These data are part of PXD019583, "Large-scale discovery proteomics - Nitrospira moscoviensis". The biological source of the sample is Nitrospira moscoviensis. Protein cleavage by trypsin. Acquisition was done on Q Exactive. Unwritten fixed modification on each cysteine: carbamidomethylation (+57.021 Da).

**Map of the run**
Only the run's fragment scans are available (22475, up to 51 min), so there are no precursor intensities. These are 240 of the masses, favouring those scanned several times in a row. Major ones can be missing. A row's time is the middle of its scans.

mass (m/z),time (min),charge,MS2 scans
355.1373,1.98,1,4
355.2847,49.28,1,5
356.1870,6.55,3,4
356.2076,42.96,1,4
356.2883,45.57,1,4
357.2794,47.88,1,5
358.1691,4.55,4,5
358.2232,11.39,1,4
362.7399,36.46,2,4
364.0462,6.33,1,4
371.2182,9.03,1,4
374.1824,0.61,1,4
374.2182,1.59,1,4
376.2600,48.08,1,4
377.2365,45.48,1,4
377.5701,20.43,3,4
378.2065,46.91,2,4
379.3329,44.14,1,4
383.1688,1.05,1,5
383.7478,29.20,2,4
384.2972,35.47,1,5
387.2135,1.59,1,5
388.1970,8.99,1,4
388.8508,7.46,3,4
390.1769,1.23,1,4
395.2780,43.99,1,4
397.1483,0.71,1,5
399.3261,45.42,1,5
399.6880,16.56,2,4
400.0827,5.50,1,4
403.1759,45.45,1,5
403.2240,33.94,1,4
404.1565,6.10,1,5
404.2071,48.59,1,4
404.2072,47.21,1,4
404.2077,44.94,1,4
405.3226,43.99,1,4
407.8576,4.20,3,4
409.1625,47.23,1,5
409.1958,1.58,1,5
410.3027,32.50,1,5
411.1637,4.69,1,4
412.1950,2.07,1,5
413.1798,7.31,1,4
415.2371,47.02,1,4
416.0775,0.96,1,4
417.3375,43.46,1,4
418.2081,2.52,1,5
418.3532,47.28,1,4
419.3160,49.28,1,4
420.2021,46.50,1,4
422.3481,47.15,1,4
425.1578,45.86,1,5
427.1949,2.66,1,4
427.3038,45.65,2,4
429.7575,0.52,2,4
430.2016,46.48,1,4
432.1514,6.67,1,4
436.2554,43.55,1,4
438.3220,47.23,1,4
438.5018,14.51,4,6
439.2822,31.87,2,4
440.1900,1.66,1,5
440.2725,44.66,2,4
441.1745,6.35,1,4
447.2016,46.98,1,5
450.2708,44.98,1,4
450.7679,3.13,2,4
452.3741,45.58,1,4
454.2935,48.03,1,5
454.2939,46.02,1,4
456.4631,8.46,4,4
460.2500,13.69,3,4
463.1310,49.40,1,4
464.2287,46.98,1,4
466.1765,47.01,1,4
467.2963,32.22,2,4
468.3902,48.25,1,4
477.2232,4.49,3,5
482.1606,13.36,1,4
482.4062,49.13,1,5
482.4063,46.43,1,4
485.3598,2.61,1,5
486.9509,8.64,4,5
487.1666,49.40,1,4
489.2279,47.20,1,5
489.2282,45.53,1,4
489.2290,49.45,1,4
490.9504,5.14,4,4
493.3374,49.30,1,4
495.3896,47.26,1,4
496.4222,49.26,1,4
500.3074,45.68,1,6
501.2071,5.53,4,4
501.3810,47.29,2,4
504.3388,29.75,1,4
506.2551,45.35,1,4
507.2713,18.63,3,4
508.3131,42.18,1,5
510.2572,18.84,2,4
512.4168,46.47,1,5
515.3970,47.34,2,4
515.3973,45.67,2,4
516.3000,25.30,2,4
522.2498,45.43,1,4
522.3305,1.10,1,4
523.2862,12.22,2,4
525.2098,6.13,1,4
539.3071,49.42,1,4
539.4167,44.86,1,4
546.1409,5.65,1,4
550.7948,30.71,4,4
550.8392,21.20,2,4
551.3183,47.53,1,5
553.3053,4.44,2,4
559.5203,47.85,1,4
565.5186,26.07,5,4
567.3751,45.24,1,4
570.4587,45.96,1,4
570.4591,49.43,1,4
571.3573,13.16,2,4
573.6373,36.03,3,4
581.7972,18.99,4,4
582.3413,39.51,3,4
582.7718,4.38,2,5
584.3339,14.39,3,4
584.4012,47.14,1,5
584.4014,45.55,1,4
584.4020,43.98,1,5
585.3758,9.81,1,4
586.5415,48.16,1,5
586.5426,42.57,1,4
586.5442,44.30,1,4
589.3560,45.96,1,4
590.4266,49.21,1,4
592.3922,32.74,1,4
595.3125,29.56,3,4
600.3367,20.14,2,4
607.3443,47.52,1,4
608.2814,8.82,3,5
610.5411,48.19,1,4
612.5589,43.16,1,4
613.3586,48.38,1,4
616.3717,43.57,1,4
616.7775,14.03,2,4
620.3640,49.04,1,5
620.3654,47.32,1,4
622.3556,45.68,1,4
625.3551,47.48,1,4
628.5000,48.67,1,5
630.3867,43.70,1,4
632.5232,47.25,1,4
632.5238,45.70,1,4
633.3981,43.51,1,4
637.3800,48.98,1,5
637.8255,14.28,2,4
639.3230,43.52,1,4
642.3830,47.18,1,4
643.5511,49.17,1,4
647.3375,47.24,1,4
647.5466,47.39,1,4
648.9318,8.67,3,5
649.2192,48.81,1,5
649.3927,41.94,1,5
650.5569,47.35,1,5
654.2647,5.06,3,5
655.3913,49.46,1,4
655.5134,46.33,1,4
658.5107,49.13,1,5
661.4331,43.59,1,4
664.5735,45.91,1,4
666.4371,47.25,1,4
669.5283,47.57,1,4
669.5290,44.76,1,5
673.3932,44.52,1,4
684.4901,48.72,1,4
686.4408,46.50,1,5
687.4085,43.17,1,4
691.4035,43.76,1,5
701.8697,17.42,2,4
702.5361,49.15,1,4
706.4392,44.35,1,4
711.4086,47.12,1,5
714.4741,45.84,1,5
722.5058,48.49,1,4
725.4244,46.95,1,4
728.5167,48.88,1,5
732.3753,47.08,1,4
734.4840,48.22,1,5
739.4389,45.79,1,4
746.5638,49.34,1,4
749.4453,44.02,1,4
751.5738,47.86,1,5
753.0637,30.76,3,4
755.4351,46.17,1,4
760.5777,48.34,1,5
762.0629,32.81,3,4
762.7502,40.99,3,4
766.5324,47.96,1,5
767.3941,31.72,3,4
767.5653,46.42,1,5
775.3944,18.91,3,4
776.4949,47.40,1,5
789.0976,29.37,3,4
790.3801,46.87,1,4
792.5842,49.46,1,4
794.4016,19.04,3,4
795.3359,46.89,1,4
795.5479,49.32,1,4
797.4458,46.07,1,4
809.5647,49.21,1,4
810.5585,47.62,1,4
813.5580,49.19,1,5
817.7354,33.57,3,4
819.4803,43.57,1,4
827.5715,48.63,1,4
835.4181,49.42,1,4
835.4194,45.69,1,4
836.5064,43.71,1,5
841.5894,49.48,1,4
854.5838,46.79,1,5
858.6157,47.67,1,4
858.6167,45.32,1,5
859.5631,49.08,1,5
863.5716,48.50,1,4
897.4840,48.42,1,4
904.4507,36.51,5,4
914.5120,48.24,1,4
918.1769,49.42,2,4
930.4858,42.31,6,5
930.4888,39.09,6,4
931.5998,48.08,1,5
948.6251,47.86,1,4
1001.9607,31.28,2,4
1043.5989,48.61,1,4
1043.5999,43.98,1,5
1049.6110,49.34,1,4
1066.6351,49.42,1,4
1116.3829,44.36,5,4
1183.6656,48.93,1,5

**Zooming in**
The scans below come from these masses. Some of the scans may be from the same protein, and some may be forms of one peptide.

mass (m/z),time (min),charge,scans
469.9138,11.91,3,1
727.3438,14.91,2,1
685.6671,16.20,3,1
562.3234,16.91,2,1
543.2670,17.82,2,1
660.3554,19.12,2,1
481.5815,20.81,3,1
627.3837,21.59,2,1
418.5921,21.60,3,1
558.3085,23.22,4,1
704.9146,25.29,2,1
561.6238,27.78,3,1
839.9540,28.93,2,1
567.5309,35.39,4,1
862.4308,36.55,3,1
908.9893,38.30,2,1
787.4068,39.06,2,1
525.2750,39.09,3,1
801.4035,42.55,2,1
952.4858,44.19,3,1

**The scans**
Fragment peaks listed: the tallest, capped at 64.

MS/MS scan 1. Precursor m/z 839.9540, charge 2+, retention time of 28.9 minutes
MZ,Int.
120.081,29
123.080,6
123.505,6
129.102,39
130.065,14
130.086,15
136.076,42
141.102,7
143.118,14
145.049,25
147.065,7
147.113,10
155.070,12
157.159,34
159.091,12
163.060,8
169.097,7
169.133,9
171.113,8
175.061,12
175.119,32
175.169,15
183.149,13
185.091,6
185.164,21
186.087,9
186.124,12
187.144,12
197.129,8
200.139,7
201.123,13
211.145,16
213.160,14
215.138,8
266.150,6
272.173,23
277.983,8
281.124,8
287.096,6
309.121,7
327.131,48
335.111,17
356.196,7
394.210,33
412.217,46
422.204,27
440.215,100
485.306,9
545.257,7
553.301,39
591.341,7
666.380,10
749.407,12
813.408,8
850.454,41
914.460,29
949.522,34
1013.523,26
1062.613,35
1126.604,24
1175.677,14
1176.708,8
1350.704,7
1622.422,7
ID: [-17.0265]-QNTIILVTSAVHM[+15.9949]PR - firm
Matched peaks:
175.119 → y1
272.173 → y2
813.408 → y7
914.460 → y8
1013.523 → y9
1126.604 → y10
327.131 → b3
440.215 → b4
553.301 → b5
666.380 → b6
591.341 → y5-CH4SO
749.407 → y7-CH4SO
850.454 → y8-CH4SO
949.522 → y9-CH4SO
1062.613 → y10-CH4SO
309.121 → b3-H2O
422.204 → b4-H2O
412.217 → a4

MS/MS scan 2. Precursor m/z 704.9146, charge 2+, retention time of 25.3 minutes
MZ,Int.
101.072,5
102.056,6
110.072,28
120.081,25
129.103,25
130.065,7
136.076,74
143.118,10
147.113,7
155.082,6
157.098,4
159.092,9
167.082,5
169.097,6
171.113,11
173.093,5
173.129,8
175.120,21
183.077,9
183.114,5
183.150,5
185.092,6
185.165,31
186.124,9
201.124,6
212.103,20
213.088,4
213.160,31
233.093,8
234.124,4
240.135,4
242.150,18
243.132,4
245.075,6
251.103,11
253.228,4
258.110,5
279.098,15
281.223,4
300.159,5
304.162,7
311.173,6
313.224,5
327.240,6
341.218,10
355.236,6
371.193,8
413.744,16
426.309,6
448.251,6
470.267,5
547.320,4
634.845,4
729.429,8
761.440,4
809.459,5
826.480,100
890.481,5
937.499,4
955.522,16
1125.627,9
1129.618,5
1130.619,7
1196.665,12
ID: VLAGLEPPTSGVIR - firm
Matched peaks:
175.120 → y1
729.429 → y7
826.480 → y8
413.744 → y8^2
955.522 → y9
1125.627 → y11
1196.665 → y12
213.160 → b2
341.218 → b4
809.459 → y8-NH3
185.165 → a2
313.224 → a4
242.150 → int LAG
355.236 → int LAGL
371.193 → int AGLE
102.056 → immonium E

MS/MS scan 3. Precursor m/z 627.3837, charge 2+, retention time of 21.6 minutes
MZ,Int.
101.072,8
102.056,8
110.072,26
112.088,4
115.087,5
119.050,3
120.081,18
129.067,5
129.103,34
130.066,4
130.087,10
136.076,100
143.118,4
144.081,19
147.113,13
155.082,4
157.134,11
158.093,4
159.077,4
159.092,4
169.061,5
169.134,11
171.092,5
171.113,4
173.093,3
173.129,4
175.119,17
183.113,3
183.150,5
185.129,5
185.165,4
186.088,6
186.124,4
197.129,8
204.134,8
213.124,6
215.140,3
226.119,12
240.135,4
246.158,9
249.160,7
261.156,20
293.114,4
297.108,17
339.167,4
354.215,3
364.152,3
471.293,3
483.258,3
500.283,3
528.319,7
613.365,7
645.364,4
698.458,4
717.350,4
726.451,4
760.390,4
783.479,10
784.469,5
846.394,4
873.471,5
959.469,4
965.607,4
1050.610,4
ID: RLTELIGPLGGK - firm
Matched peaks:
147.113 → y1
204.134 → y2
261.156 → y3
471.293 → y5
528.319 → y6
500.283 → b4
613.365 → b5
726.451 → b6
783.479 → b7
129.103 → y1-H2O
130.087 → y1-NH3
186.124 → y2-H2O
354.215 → b3-NH3
483.258 → b4-NH3
698.458 → a6
102.056 → immonium E
112.088 → immonium R-NH3

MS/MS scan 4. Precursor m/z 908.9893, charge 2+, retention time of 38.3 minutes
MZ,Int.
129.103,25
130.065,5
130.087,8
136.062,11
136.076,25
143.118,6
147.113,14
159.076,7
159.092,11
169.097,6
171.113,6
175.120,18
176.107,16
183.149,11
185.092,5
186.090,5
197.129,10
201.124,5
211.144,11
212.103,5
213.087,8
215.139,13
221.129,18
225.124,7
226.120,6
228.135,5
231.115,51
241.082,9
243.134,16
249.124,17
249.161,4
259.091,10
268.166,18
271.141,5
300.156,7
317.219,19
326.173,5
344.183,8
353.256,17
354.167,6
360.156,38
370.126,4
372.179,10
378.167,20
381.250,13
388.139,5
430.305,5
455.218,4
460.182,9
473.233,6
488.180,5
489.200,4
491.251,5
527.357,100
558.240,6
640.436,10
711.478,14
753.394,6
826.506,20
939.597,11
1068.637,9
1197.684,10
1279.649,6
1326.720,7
ID: FTELEEEIDALPLGIK - firm
Matched peaks:
147.113 → y1
317.219 → y3
430.305 → y4
527.357 → y5
640.436 → y6
711.478 → y7
826.506 → y8
939.597 → y9
1068.637 → y10
1197.684 → y11
1326.720 → y12
249.124 → b2
378.167 → b3
491.251 → b4
129.103 → y1-H2O
130.087 → y1-NH3
231.115 → b2-H2O
360.156 → b3-H2O
221.129 → a2
143.118 → int LG-CO
171.113 → int LG
183.149 → int LP-CO
211.144 → int LP
215.139 → int EL-CO
225.124 → int EL-H2O
241.082 → int EE-H2O
243.134 → int EL
259.091 → int EE
268.166 → int PLG
300.156 → int IDA
326.173 → int TEL-H2O
344.183 → int TEL
354.167 → int ELE-H2O
370.126 → int EEE-H2O
372.179 → int ELE
381.250 → int LPLG
388.139 → int EEE

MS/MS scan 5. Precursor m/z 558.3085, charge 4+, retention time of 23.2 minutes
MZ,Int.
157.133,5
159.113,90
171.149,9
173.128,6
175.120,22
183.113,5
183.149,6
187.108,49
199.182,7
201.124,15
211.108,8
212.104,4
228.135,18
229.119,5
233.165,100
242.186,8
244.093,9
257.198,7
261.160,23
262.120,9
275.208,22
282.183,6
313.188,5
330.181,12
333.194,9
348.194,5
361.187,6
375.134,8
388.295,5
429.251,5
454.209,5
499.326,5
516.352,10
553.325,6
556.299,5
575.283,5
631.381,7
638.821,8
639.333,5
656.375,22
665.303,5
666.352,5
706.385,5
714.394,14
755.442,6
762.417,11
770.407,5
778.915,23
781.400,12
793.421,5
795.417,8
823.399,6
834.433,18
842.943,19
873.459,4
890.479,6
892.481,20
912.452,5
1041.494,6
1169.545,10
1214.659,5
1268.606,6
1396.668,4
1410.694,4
ID: FLSVVQEGRPNLQMDQIKK - firm
Matched peaks:
275.208 → y2
388.295 → y3
516.352 → y4
631.381 → y5
762.417 → y6
890.479 → y7
1214.659 → y10
714.394 → y12^2
778.915 → y13^2
842.943 → y14^2
892.481 → y15^2
261.160 → b2
348.194 → b3
257.198 → y2-H2O
499.326 → y4-NH3
873.459 → y7-NH3
770.407 → y13-NH3^2
834.433 → y14-NH3^2
330.181 → b3-H2O
429.251 → b4-H2O
656.375 → b6-H2O
233.165 → a2
159.113 → int SV-CO
173.128 → int LS-CO
183.113 → int LS-H2O
187.108 → int SV
201.124 → int LS
212.104 → int PN
228.135 → int VQ
242.186 → int IK
244.093 → int DQ
375.134 → int QMD

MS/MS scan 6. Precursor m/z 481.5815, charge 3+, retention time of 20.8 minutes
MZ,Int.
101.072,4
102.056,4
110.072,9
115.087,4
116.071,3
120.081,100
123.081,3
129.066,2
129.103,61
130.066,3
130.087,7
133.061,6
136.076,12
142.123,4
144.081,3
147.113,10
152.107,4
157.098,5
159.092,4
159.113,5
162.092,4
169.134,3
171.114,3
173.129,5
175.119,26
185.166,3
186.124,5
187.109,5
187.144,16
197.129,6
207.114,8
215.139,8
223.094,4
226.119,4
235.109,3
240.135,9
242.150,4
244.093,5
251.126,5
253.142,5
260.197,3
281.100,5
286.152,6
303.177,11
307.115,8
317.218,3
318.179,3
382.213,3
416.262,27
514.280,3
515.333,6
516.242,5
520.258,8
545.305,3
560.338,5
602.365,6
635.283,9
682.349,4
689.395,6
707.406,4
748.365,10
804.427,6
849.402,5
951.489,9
ID: FSEKFDSSVLQR - firm
Matched peaks:
175.119 → y1
303.177 → y2
416.262 → y3
515.333 → y4
602.365 → y5
689.395 → y6
804.427 → y7
951.489 → y8
235.109 → b2
286.152 → y2-NH3
207.114 → a2
101.072 → immonium Q
102.056 → immonium E
120.081 → immonium F

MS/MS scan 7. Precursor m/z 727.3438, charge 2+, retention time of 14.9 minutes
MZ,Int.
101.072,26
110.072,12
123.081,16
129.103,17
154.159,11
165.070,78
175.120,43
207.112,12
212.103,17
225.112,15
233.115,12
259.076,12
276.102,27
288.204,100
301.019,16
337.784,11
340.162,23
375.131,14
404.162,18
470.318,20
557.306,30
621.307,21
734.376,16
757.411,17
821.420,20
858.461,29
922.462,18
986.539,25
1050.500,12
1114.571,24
ID: M[+15.9949]QQQTSIAM[+15.9949]DIR - firm
Matched peaks:
175.120 → y1
288.204 → y2
621.307 → y5
821.420 → y7
922.462 → y8
276.102 → b2
404.162 → b3
557.306 → y5-CH4SO
212.103 → b2-CH4SO
259.076 → b2-NH3
340.162 → b3-CH4SO
101.072 → immonium Q

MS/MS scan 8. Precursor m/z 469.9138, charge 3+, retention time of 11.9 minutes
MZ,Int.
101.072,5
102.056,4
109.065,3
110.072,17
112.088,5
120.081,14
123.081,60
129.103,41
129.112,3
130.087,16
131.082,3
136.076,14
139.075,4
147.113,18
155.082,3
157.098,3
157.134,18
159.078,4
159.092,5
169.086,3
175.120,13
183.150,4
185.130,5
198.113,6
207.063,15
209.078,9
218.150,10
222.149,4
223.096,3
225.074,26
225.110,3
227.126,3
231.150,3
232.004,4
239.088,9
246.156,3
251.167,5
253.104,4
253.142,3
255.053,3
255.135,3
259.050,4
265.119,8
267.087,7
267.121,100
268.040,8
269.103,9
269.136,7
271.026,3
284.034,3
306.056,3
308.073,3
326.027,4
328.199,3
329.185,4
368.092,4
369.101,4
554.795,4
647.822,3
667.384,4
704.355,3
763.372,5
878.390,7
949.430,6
ID: LADGRIYTGDQAK - good
Matched peaks:
147.113 → y1
218.150 → y2
554.795 → y10^2
647.822 → y12^2
185.130 → b2
129.103 → y1-H2O
130.087 → y1-NH3
328.199 → y3-H2O
329.185 → y3-NH3
157.134 → a2
101.072 → immonium Q
112.088 → immonium R-NH3
136.076 → immonium Y

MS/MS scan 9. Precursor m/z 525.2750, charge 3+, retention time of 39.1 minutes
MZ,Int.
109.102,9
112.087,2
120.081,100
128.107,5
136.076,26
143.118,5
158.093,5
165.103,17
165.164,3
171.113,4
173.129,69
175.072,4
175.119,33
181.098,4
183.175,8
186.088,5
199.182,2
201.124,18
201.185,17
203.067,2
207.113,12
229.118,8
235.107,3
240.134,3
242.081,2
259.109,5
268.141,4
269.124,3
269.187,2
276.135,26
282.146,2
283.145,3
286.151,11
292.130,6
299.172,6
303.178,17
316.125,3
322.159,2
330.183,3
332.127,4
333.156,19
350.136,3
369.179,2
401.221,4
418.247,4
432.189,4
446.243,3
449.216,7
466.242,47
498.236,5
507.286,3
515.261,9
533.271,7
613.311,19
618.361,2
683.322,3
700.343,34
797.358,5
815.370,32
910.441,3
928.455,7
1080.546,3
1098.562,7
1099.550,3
ID: SIFQGLIDSFYQR - firm
Matched peaks:
175.119 → y1
303.178 → y2
466.242 → y3
613.311 → y4
700.343 → y5
815.370 → y6
928.455 → y7
1098.562 → y9
201.124 → b2
533.271 → b5
158.093 → y1-NH3
286.151 → y2-NH3
449.216 → y3-NH3
683.322 → y5-NH3
797.358 → y6-H2O
910.441 → y7-H2O
1080.546 → y9-H2O
330.183 → b3-H2O
515.261 → b5-H2O
173.129 → a2
143.118 → int GL-CO
171.113 → int GL
175.072 → int DS-CO
186.088 → int QG
203.067 → int DS
207.113 → int SF-CO
229.118 → int ID
235.107 → int SF
276.135 → int FQ
292.130 → int YQ
299.172 → int QGL
332.127 → int DSF-H2O
333.156 → int FQG
350.136 → int DSF
446.243 → int IFQG
112.087 → immonium R-NH3
120.081 → immonium F
136.076 → immonium Y

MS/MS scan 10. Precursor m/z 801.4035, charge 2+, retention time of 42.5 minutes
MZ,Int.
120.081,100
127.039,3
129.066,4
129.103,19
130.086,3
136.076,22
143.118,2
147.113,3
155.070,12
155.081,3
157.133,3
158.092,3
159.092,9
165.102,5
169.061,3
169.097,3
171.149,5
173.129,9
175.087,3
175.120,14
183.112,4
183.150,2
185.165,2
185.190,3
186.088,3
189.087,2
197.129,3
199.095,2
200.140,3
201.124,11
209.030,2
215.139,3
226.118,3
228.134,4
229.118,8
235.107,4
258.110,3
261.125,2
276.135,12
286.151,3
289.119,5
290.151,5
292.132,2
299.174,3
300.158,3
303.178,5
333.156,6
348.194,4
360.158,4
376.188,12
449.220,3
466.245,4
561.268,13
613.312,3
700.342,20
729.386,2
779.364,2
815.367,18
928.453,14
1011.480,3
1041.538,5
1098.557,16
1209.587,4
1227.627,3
Compared with scan 9, this peptide measures about 27.99 Da heavier. Recurring here: scan 9's y1, y2, y3, y4, y5, y6, y7 and y9. Moved by the same mass: that scan's b2 to 229.118, b5 to 561.268.
ID: [+27.9949]-SIFQGLIDSFYQR - good
Matched peaks:
175.120 → y1
303.178 → y2
466.245 → y3
613.312 → y4
700.342 → y5
815.367 → y6
928.453 → y7
1041.538 → y8
1098.557 → y9
229.118 → b2
376.188 → b3
561.268 → b5
158.092 → y1-NH3
286.151 → y2-NH3
449.220 → y3-NH3
1209.587 → y10-NH3
201.124 → a2
348.194 → a3
186.088 → int QG
235.107 → int SF
276.135 → int FQ
292.132 → int YQ
299.174 → int QGL
333.156 → int FQG
120.081 → immonium F
136.076 → immonium Y

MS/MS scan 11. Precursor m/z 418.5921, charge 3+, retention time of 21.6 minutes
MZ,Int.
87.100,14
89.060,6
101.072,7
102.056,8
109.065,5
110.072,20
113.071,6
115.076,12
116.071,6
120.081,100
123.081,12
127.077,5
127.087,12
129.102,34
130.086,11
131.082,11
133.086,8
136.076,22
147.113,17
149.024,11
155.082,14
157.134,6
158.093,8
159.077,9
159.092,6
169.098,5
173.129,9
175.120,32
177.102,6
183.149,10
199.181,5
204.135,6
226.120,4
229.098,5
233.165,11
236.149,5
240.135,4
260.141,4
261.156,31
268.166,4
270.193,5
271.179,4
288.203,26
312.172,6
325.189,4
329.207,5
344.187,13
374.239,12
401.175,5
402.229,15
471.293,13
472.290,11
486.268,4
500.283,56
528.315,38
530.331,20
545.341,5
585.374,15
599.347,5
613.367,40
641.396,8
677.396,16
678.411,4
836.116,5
Same neutral mass as scan 3, at another charge and at about the same time. The peaks in common include that scan's b4, b5, y1, y2, y3, y5 and y6.
ID: RLTELIGPLGGK - firm
Matched peaks:
147.113 → y1
204.135 → y2
261.156 → y3
131.082 → y3^2
374.239 → y4
471.293 → y5
236.149 → y5^2
528.315 → y6
641.396 → y7
270.193 → b2
500.283 → b4
613.367 → b5
129.102 → y1-H2O
130.086 → y1-NH3
127.087 → b2-NH3^2
472.290 → a4
585.374 → a5
268.166 → int IGP
325.189 → int GPLG
102.056 → immonium E

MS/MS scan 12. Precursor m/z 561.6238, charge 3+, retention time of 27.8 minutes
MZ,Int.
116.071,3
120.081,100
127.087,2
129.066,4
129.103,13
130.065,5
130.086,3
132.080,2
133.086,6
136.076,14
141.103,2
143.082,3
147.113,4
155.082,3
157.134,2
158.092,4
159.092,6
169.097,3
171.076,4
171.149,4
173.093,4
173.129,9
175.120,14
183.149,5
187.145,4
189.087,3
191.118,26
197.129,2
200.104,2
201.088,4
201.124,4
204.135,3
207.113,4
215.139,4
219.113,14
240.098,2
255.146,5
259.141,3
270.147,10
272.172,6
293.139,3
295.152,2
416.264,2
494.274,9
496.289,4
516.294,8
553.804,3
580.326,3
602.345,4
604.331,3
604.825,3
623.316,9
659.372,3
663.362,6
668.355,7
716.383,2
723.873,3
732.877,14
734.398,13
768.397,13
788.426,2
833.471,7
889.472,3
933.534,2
ID: FAEQTDRLVEAFTR - firm
Matched peaks:
175.120 → y1
494.274 → y4
623.316 → y5
496.289 → y8^2
553.804 → y9^2
604.331 → y10^2
668.355 → y11^2
732.877 → y12^2
768.397 → y13^2
219.113 → b2
158.092 → y1-NH3
259.141 → y2-NH3
723.873 → y12-H2O^2
191.118 → a2
173.093 → int AE-CO
201.088 → int AE
120.081 → immonium F

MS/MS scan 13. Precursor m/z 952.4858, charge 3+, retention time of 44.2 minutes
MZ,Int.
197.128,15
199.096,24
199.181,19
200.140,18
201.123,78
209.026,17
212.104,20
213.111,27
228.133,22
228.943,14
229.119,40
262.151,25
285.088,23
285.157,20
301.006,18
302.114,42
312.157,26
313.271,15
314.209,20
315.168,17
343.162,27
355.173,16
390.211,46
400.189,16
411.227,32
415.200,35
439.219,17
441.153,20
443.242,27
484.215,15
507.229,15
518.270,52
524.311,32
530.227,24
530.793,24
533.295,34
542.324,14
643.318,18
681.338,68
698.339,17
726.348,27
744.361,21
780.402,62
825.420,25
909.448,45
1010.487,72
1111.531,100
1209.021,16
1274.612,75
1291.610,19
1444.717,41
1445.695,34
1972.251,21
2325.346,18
ID: DLWDLTVLLDNLGLYTTEVYQQSR - firm
Matched peaks:
262.151 → y2
390.211 → y3
518.270 → y4
681.338 → y5
780.402 → y6
909.448 → y7
1010.487 → y8
1111.531 → y9
1274.612 → y10
1444.717 → y12
229.119 → b2
415.200 → b3
530.227 → b4
643.318 → b5
744.361 → b6
726.348 → b6-H2O
825.420 → b7-H2O
201.123 → a2
285.157 → int NLG
302.114 → int WD
314.209 → int LTV
343.162 → int LDN

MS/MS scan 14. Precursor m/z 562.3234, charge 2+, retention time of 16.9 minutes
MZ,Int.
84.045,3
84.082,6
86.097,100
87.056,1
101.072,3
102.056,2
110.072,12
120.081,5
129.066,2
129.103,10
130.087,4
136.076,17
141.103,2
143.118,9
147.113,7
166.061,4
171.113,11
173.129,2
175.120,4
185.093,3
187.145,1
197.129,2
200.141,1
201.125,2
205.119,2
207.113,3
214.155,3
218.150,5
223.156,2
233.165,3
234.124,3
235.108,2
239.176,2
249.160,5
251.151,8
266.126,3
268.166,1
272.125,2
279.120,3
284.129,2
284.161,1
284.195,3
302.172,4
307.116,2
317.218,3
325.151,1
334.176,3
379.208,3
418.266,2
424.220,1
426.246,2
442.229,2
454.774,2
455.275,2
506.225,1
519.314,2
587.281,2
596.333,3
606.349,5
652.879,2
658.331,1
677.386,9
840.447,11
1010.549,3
ID: IGIYASTTVAK - firm
Matched peaks:
147.113 → y1
218.150 → y2
317.218 → y3
418.266 → y4
519.314 → y5
606.349 → y6
677.386 → y7
840.447 → y8
1010.549 → y10
171.113 → b2
284.195 → b3
129.103 → y1-H2O
130.087 → y1-NH3
200.141 → y2-H2O
201.125 → y2-NH3
143.118 → a2
207.113 → int YA-CO
235.108 → int YA
284.161 → int TTV-H2O
302.172 → int TTV
334.176 → int GIY
84.082 → immonium K-NH3
86.097 → immonium L/I
136.076 → immonium Y

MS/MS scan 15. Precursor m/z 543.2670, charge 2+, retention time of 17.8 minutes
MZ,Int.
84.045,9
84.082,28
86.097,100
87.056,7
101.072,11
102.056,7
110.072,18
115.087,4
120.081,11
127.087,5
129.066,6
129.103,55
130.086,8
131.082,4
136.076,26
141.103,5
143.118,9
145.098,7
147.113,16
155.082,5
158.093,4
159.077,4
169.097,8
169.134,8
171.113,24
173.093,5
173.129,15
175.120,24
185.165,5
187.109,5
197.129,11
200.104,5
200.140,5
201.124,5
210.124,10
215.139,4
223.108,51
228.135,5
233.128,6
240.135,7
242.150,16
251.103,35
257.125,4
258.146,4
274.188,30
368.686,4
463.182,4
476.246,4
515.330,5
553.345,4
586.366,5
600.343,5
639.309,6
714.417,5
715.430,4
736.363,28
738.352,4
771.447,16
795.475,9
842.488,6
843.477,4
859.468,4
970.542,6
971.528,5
ID: SYVPYSDVR - firm
Matched peaks:
175.120 → y1
274.188 → y2
476.246 → y4
639.309 → y5
736.363 → y6
368.686 → y6^2
251.103 → b2
158.093 → y1-NH3
223.108 → a2
463.182 → int PYSD
136.076 → immonium Y

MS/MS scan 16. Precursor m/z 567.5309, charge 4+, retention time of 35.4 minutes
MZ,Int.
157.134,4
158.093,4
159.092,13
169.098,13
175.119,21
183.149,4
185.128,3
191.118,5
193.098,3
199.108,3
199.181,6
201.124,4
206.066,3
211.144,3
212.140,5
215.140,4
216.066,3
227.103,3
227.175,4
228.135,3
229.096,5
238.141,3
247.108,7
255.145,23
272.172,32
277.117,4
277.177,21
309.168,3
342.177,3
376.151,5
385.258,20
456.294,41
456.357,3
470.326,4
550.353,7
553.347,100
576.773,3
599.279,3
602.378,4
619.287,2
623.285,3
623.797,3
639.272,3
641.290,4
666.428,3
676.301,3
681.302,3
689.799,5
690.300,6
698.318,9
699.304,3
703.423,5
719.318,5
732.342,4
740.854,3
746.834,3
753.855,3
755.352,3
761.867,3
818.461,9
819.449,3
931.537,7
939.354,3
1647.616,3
ID: unknown

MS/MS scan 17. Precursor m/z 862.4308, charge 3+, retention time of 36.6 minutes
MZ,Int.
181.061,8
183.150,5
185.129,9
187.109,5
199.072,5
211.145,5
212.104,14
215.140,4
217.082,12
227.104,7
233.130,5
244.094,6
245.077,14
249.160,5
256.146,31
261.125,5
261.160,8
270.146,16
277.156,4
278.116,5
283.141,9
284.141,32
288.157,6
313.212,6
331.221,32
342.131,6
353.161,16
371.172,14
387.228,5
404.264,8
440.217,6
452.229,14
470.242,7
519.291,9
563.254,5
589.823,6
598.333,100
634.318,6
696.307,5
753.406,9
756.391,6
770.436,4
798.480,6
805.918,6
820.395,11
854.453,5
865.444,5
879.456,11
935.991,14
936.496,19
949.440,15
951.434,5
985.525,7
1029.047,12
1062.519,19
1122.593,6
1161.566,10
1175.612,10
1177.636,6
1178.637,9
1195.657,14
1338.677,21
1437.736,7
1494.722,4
ID: DEPWSVIFVSNDPNLTPQVDRR with an M+1 precursor - firm
Matched peaks:
331.221 → y2
770.436 → y6
1195.657 → y10
598.333 → y10^2
756.391 → y13^2
805.918 → y14^2
879.456 → y15^2
935.991 → y16^2
985.525 → y17^2
1029.047 → y18^2
245.077 → b2
342.131 → b3
313.212 → y2-H2O
753.406 → y6-NH3
854.453 → y7-NH3
1177.636 → y10-H2O
1178.637 → y10-NH3
589.823 → y10-NH3^2
1494.722 → y13-NH3
696.307 → b6-H2O
217.082 → a2
187.109 → int SV
212.104 → int PN
215.140 → int LT
227.104 → int EP
256.146 → int PW-CO
261.160 → int IF
284.141 → int PW
353.161 → int PWS-H2O
371.172 → int PWS
440.217 → int DPNL
470.242 → int PWSV
936.496 → y16^2 iso1

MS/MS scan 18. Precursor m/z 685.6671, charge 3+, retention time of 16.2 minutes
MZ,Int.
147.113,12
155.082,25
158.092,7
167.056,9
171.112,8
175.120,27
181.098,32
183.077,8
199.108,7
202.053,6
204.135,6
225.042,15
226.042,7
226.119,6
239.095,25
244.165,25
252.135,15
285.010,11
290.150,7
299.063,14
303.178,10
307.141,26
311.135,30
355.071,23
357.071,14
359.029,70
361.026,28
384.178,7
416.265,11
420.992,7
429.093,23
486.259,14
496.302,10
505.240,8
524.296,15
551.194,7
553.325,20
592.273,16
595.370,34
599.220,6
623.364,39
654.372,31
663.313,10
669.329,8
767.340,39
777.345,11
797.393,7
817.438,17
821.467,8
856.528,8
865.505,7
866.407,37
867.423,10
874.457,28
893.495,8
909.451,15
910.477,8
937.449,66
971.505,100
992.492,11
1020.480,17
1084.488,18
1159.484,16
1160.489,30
ID: [-17.0265]-QAQANRDVAM[+15.9949]PGYTHLQR - firm
Matched peaks:
175.120 → y1
303.178 → y2
416.265 → y3
553.325 → y4
654.372 → y5
817.438 → y6
874.457 → y7
971.505 → y8
486.259 → y8^2
183.077 → b2
311.135 → b3
767.340 → b7
384.178 → b7^2
866.407 → b8
937.449 → b9
1084.488 → b10
158.092 → y1-NH3
155.082 → a2
909.451 → a9
171.112 → int VA

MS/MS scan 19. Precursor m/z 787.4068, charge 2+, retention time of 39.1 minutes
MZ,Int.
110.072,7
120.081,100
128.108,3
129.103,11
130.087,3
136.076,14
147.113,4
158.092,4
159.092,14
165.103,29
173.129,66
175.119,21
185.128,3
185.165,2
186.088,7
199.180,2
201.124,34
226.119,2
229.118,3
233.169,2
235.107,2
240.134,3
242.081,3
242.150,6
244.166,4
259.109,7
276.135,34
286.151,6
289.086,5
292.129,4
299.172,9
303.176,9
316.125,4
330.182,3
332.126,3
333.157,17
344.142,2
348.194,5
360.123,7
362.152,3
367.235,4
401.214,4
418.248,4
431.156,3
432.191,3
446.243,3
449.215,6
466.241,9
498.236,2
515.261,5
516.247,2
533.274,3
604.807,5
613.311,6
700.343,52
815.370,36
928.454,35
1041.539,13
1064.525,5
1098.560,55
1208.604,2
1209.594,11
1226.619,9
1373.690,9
The same neutral mass as scan 9, in a different charge state and at about the same time. Shared peaks include scan 9's y1, y2, y3, y4, y5, y6, y7 and y9.
ID: SIFQGLIDSFYQR - firm
Matched peaks:
175.119 → y1
303.176 → y2
466.241 → y3
613.311 → y4
700.343 → y5
815.370 → y6
928.454 → y7
1041.539 → y8
1098.560 → y9
1226.619 → y10
1373.690 → y11
201.124 → b2
348.194 → b3
533.274 → b5
158.092 → y1-NH3
286.151 → y2-NH3
449.215 → y3-NH3
1208.604 → y10-H2O
1209.594 → y10-NH3
604.807 → y10-H2O^2
330.182 → b3-H2O
515.261 → b5-H2O
516.247 → b5-NH3
173.129 → a2
186.088 → int QG
229.118 → int ID
235.107 → int SF
276.135 → int FQ
292.129 → int YQ
299.172 → int QGL
333.157 → int FQG
446.243 → int IFQG
120.081 → immonium F
136.076 → immonium Y

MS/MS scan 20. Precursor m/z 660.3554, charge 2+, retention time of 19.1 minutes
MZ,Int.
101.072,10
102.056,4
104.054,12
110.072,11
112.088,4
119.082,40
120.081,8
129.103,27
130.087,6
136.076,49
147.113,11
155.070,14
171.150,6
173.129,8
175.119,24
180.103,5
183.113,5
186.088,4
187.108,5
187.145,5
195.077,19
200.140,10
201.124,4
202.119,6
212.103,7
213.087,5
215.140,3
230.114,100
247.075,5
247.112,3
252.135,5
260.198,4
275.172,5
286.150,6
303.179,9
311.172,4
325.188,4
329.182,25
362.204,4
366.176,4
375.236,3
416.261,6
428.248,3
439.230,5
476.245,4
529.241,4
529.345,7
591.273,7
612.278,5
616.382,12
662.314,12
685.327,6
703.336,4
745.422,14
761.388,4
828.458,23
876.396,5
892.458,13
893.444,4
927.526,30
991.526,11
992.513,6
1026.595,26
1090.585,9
ID: TQVVM[+15.9949]ESLLQR - firm
Matched peaks:
175.119 → y1
303.179 → y2
416.261 → y3
529.345 → y4
616.382 → y5
745.422 → y6
892.458 → y7
991.526 → y8
1090.585 → y9
230.114 → b2
329.182 → b3
428.248 → b4
286.150 → y2-NH3
828.458 → y7-CH4SO
927.526 → y8-CH4SO
1026.595 → y9-CH4SO
212.103 → b2-H2O
213.087 → b2-NH3
311.172 → b3-H2O
202.119 → a2
101.072 → immonium Q
102.056 → immonium E
104.054 → immonium M
112.088 → immonium R-NH3

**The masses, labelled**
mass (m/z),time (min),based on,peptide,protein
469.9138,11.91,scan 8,LADGRIYTGDQAK,Putative Signal peptide peptidase SppA (A0A0K2GFI8)
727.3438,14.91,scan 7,M[+15.9949]QQQTSIAM[+15.9949]DIR,Putative RsbT co-antagonist protein rsbRA (A0A0K2GE18)
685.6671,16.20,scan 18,[-17.0265]-QAQANRDVAM[+15.9949]PGYTHLQR,argH
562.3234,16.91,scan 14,IGIYASTTVAK,"Putative ABC-type transport system, ATPase and permease component (A0A0K2GIB1)"
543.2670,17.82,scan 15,SYVPYSDVR,"Putative ABC-type transport system, ATPase and permease component (A0A0K2GIB1)"
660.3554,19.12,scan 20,TQVVM[+15.9949]ESLLQR,Putative RsbT co-antagonist protein rsbRA (A0A0K2GE18)
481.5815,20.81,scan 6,FSEKFDSSVLQR,argH
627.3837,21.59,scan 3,RLTELIGPLGGK,argH
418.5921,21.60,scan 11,RLTELIGPLGGK,argH
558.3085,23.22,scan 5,FLSVVQEGRPNLQMDQIKK,Putative Signal peptide peptidase SppA (A0A0K2GFI8)
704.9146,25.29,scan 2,VLAGLEPPTSGVIR,"Putative ABC-type transport system, ATPase and permease component (A0A0K2GIB1)"
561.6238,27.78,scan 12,FAEQTDRLVEAFTR,argH
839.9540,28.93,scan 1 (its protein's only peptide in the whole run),[-17.0265]-QNTIILVTSAVHM[+15.9949]PR,DUF218 domain-containing protein (A0A0K2GIF6) (rests on one peptide)
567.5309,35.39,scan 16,no label,-
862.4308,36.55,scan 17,DEPWSVIFVSNDPNLTPQVDRR with an M+1 precursor,"Putative ABC-type transport system, ATPase and permease component (A0A0K2GIB1)"
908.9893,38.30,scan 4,FTELEEEIDALPLGIK,"Putative ABC-type transport system, ATPase and permease component (A0A0K2GIB1)"
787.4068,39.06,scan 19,SIFQGLIDSFYQR,Putative Signal peptide peptidase SppA (A0A0K2GFI8)
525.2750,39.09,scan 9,SIFQGLIDSFYQR,Putative Signal peptide peptidase SppA (A0A0K2GFI8)
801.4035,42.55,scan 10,[+27.9949]-SIFQGLIDSFYQR,Putative Signal peptide peptidase SppA (A0A0K2GFI8)
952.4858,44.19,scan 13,DLWDLTVLLDNLGLYTTEVYQQSR,Putative RsbT co-antagonist protein rsbRA (A0A0K2GE18)

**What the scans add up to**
- Scans 2, 4, 14, 15 and 17: 5 peptides of Putative ABC-type transport system, ATPase and permease component (NITMOv2_4294, A0A0K2GIB1). These scans cover residues 374-384, 390-403, 445-453, 458-473 and 529-550 of its 554 residues.
- Scans 3, 6, 11, 12 and 18: 4 peptides of Argininosuccinate lyase (argH, A0A0K2G7A4). These scans cover residues 21-34, 103-114, 154-171 and 425-436 of its 469 residues.
- Scans 5, 8, 9, 10 and 19: 3 peptides of Putative Signal peptide peptidase SppA (NITMOv2_3323, A0A0K2GFI8). These scans cover residues 196-240 of its 317 residues.
- Scans 7, 13 and 20: 3 peptides of Putative RsbT co-antagonist protein rsbRA (NITMOv2_2687, A0A0K2GE18). These scans cover residues 1-12, 121-144 and 183-193 of its 284 residues.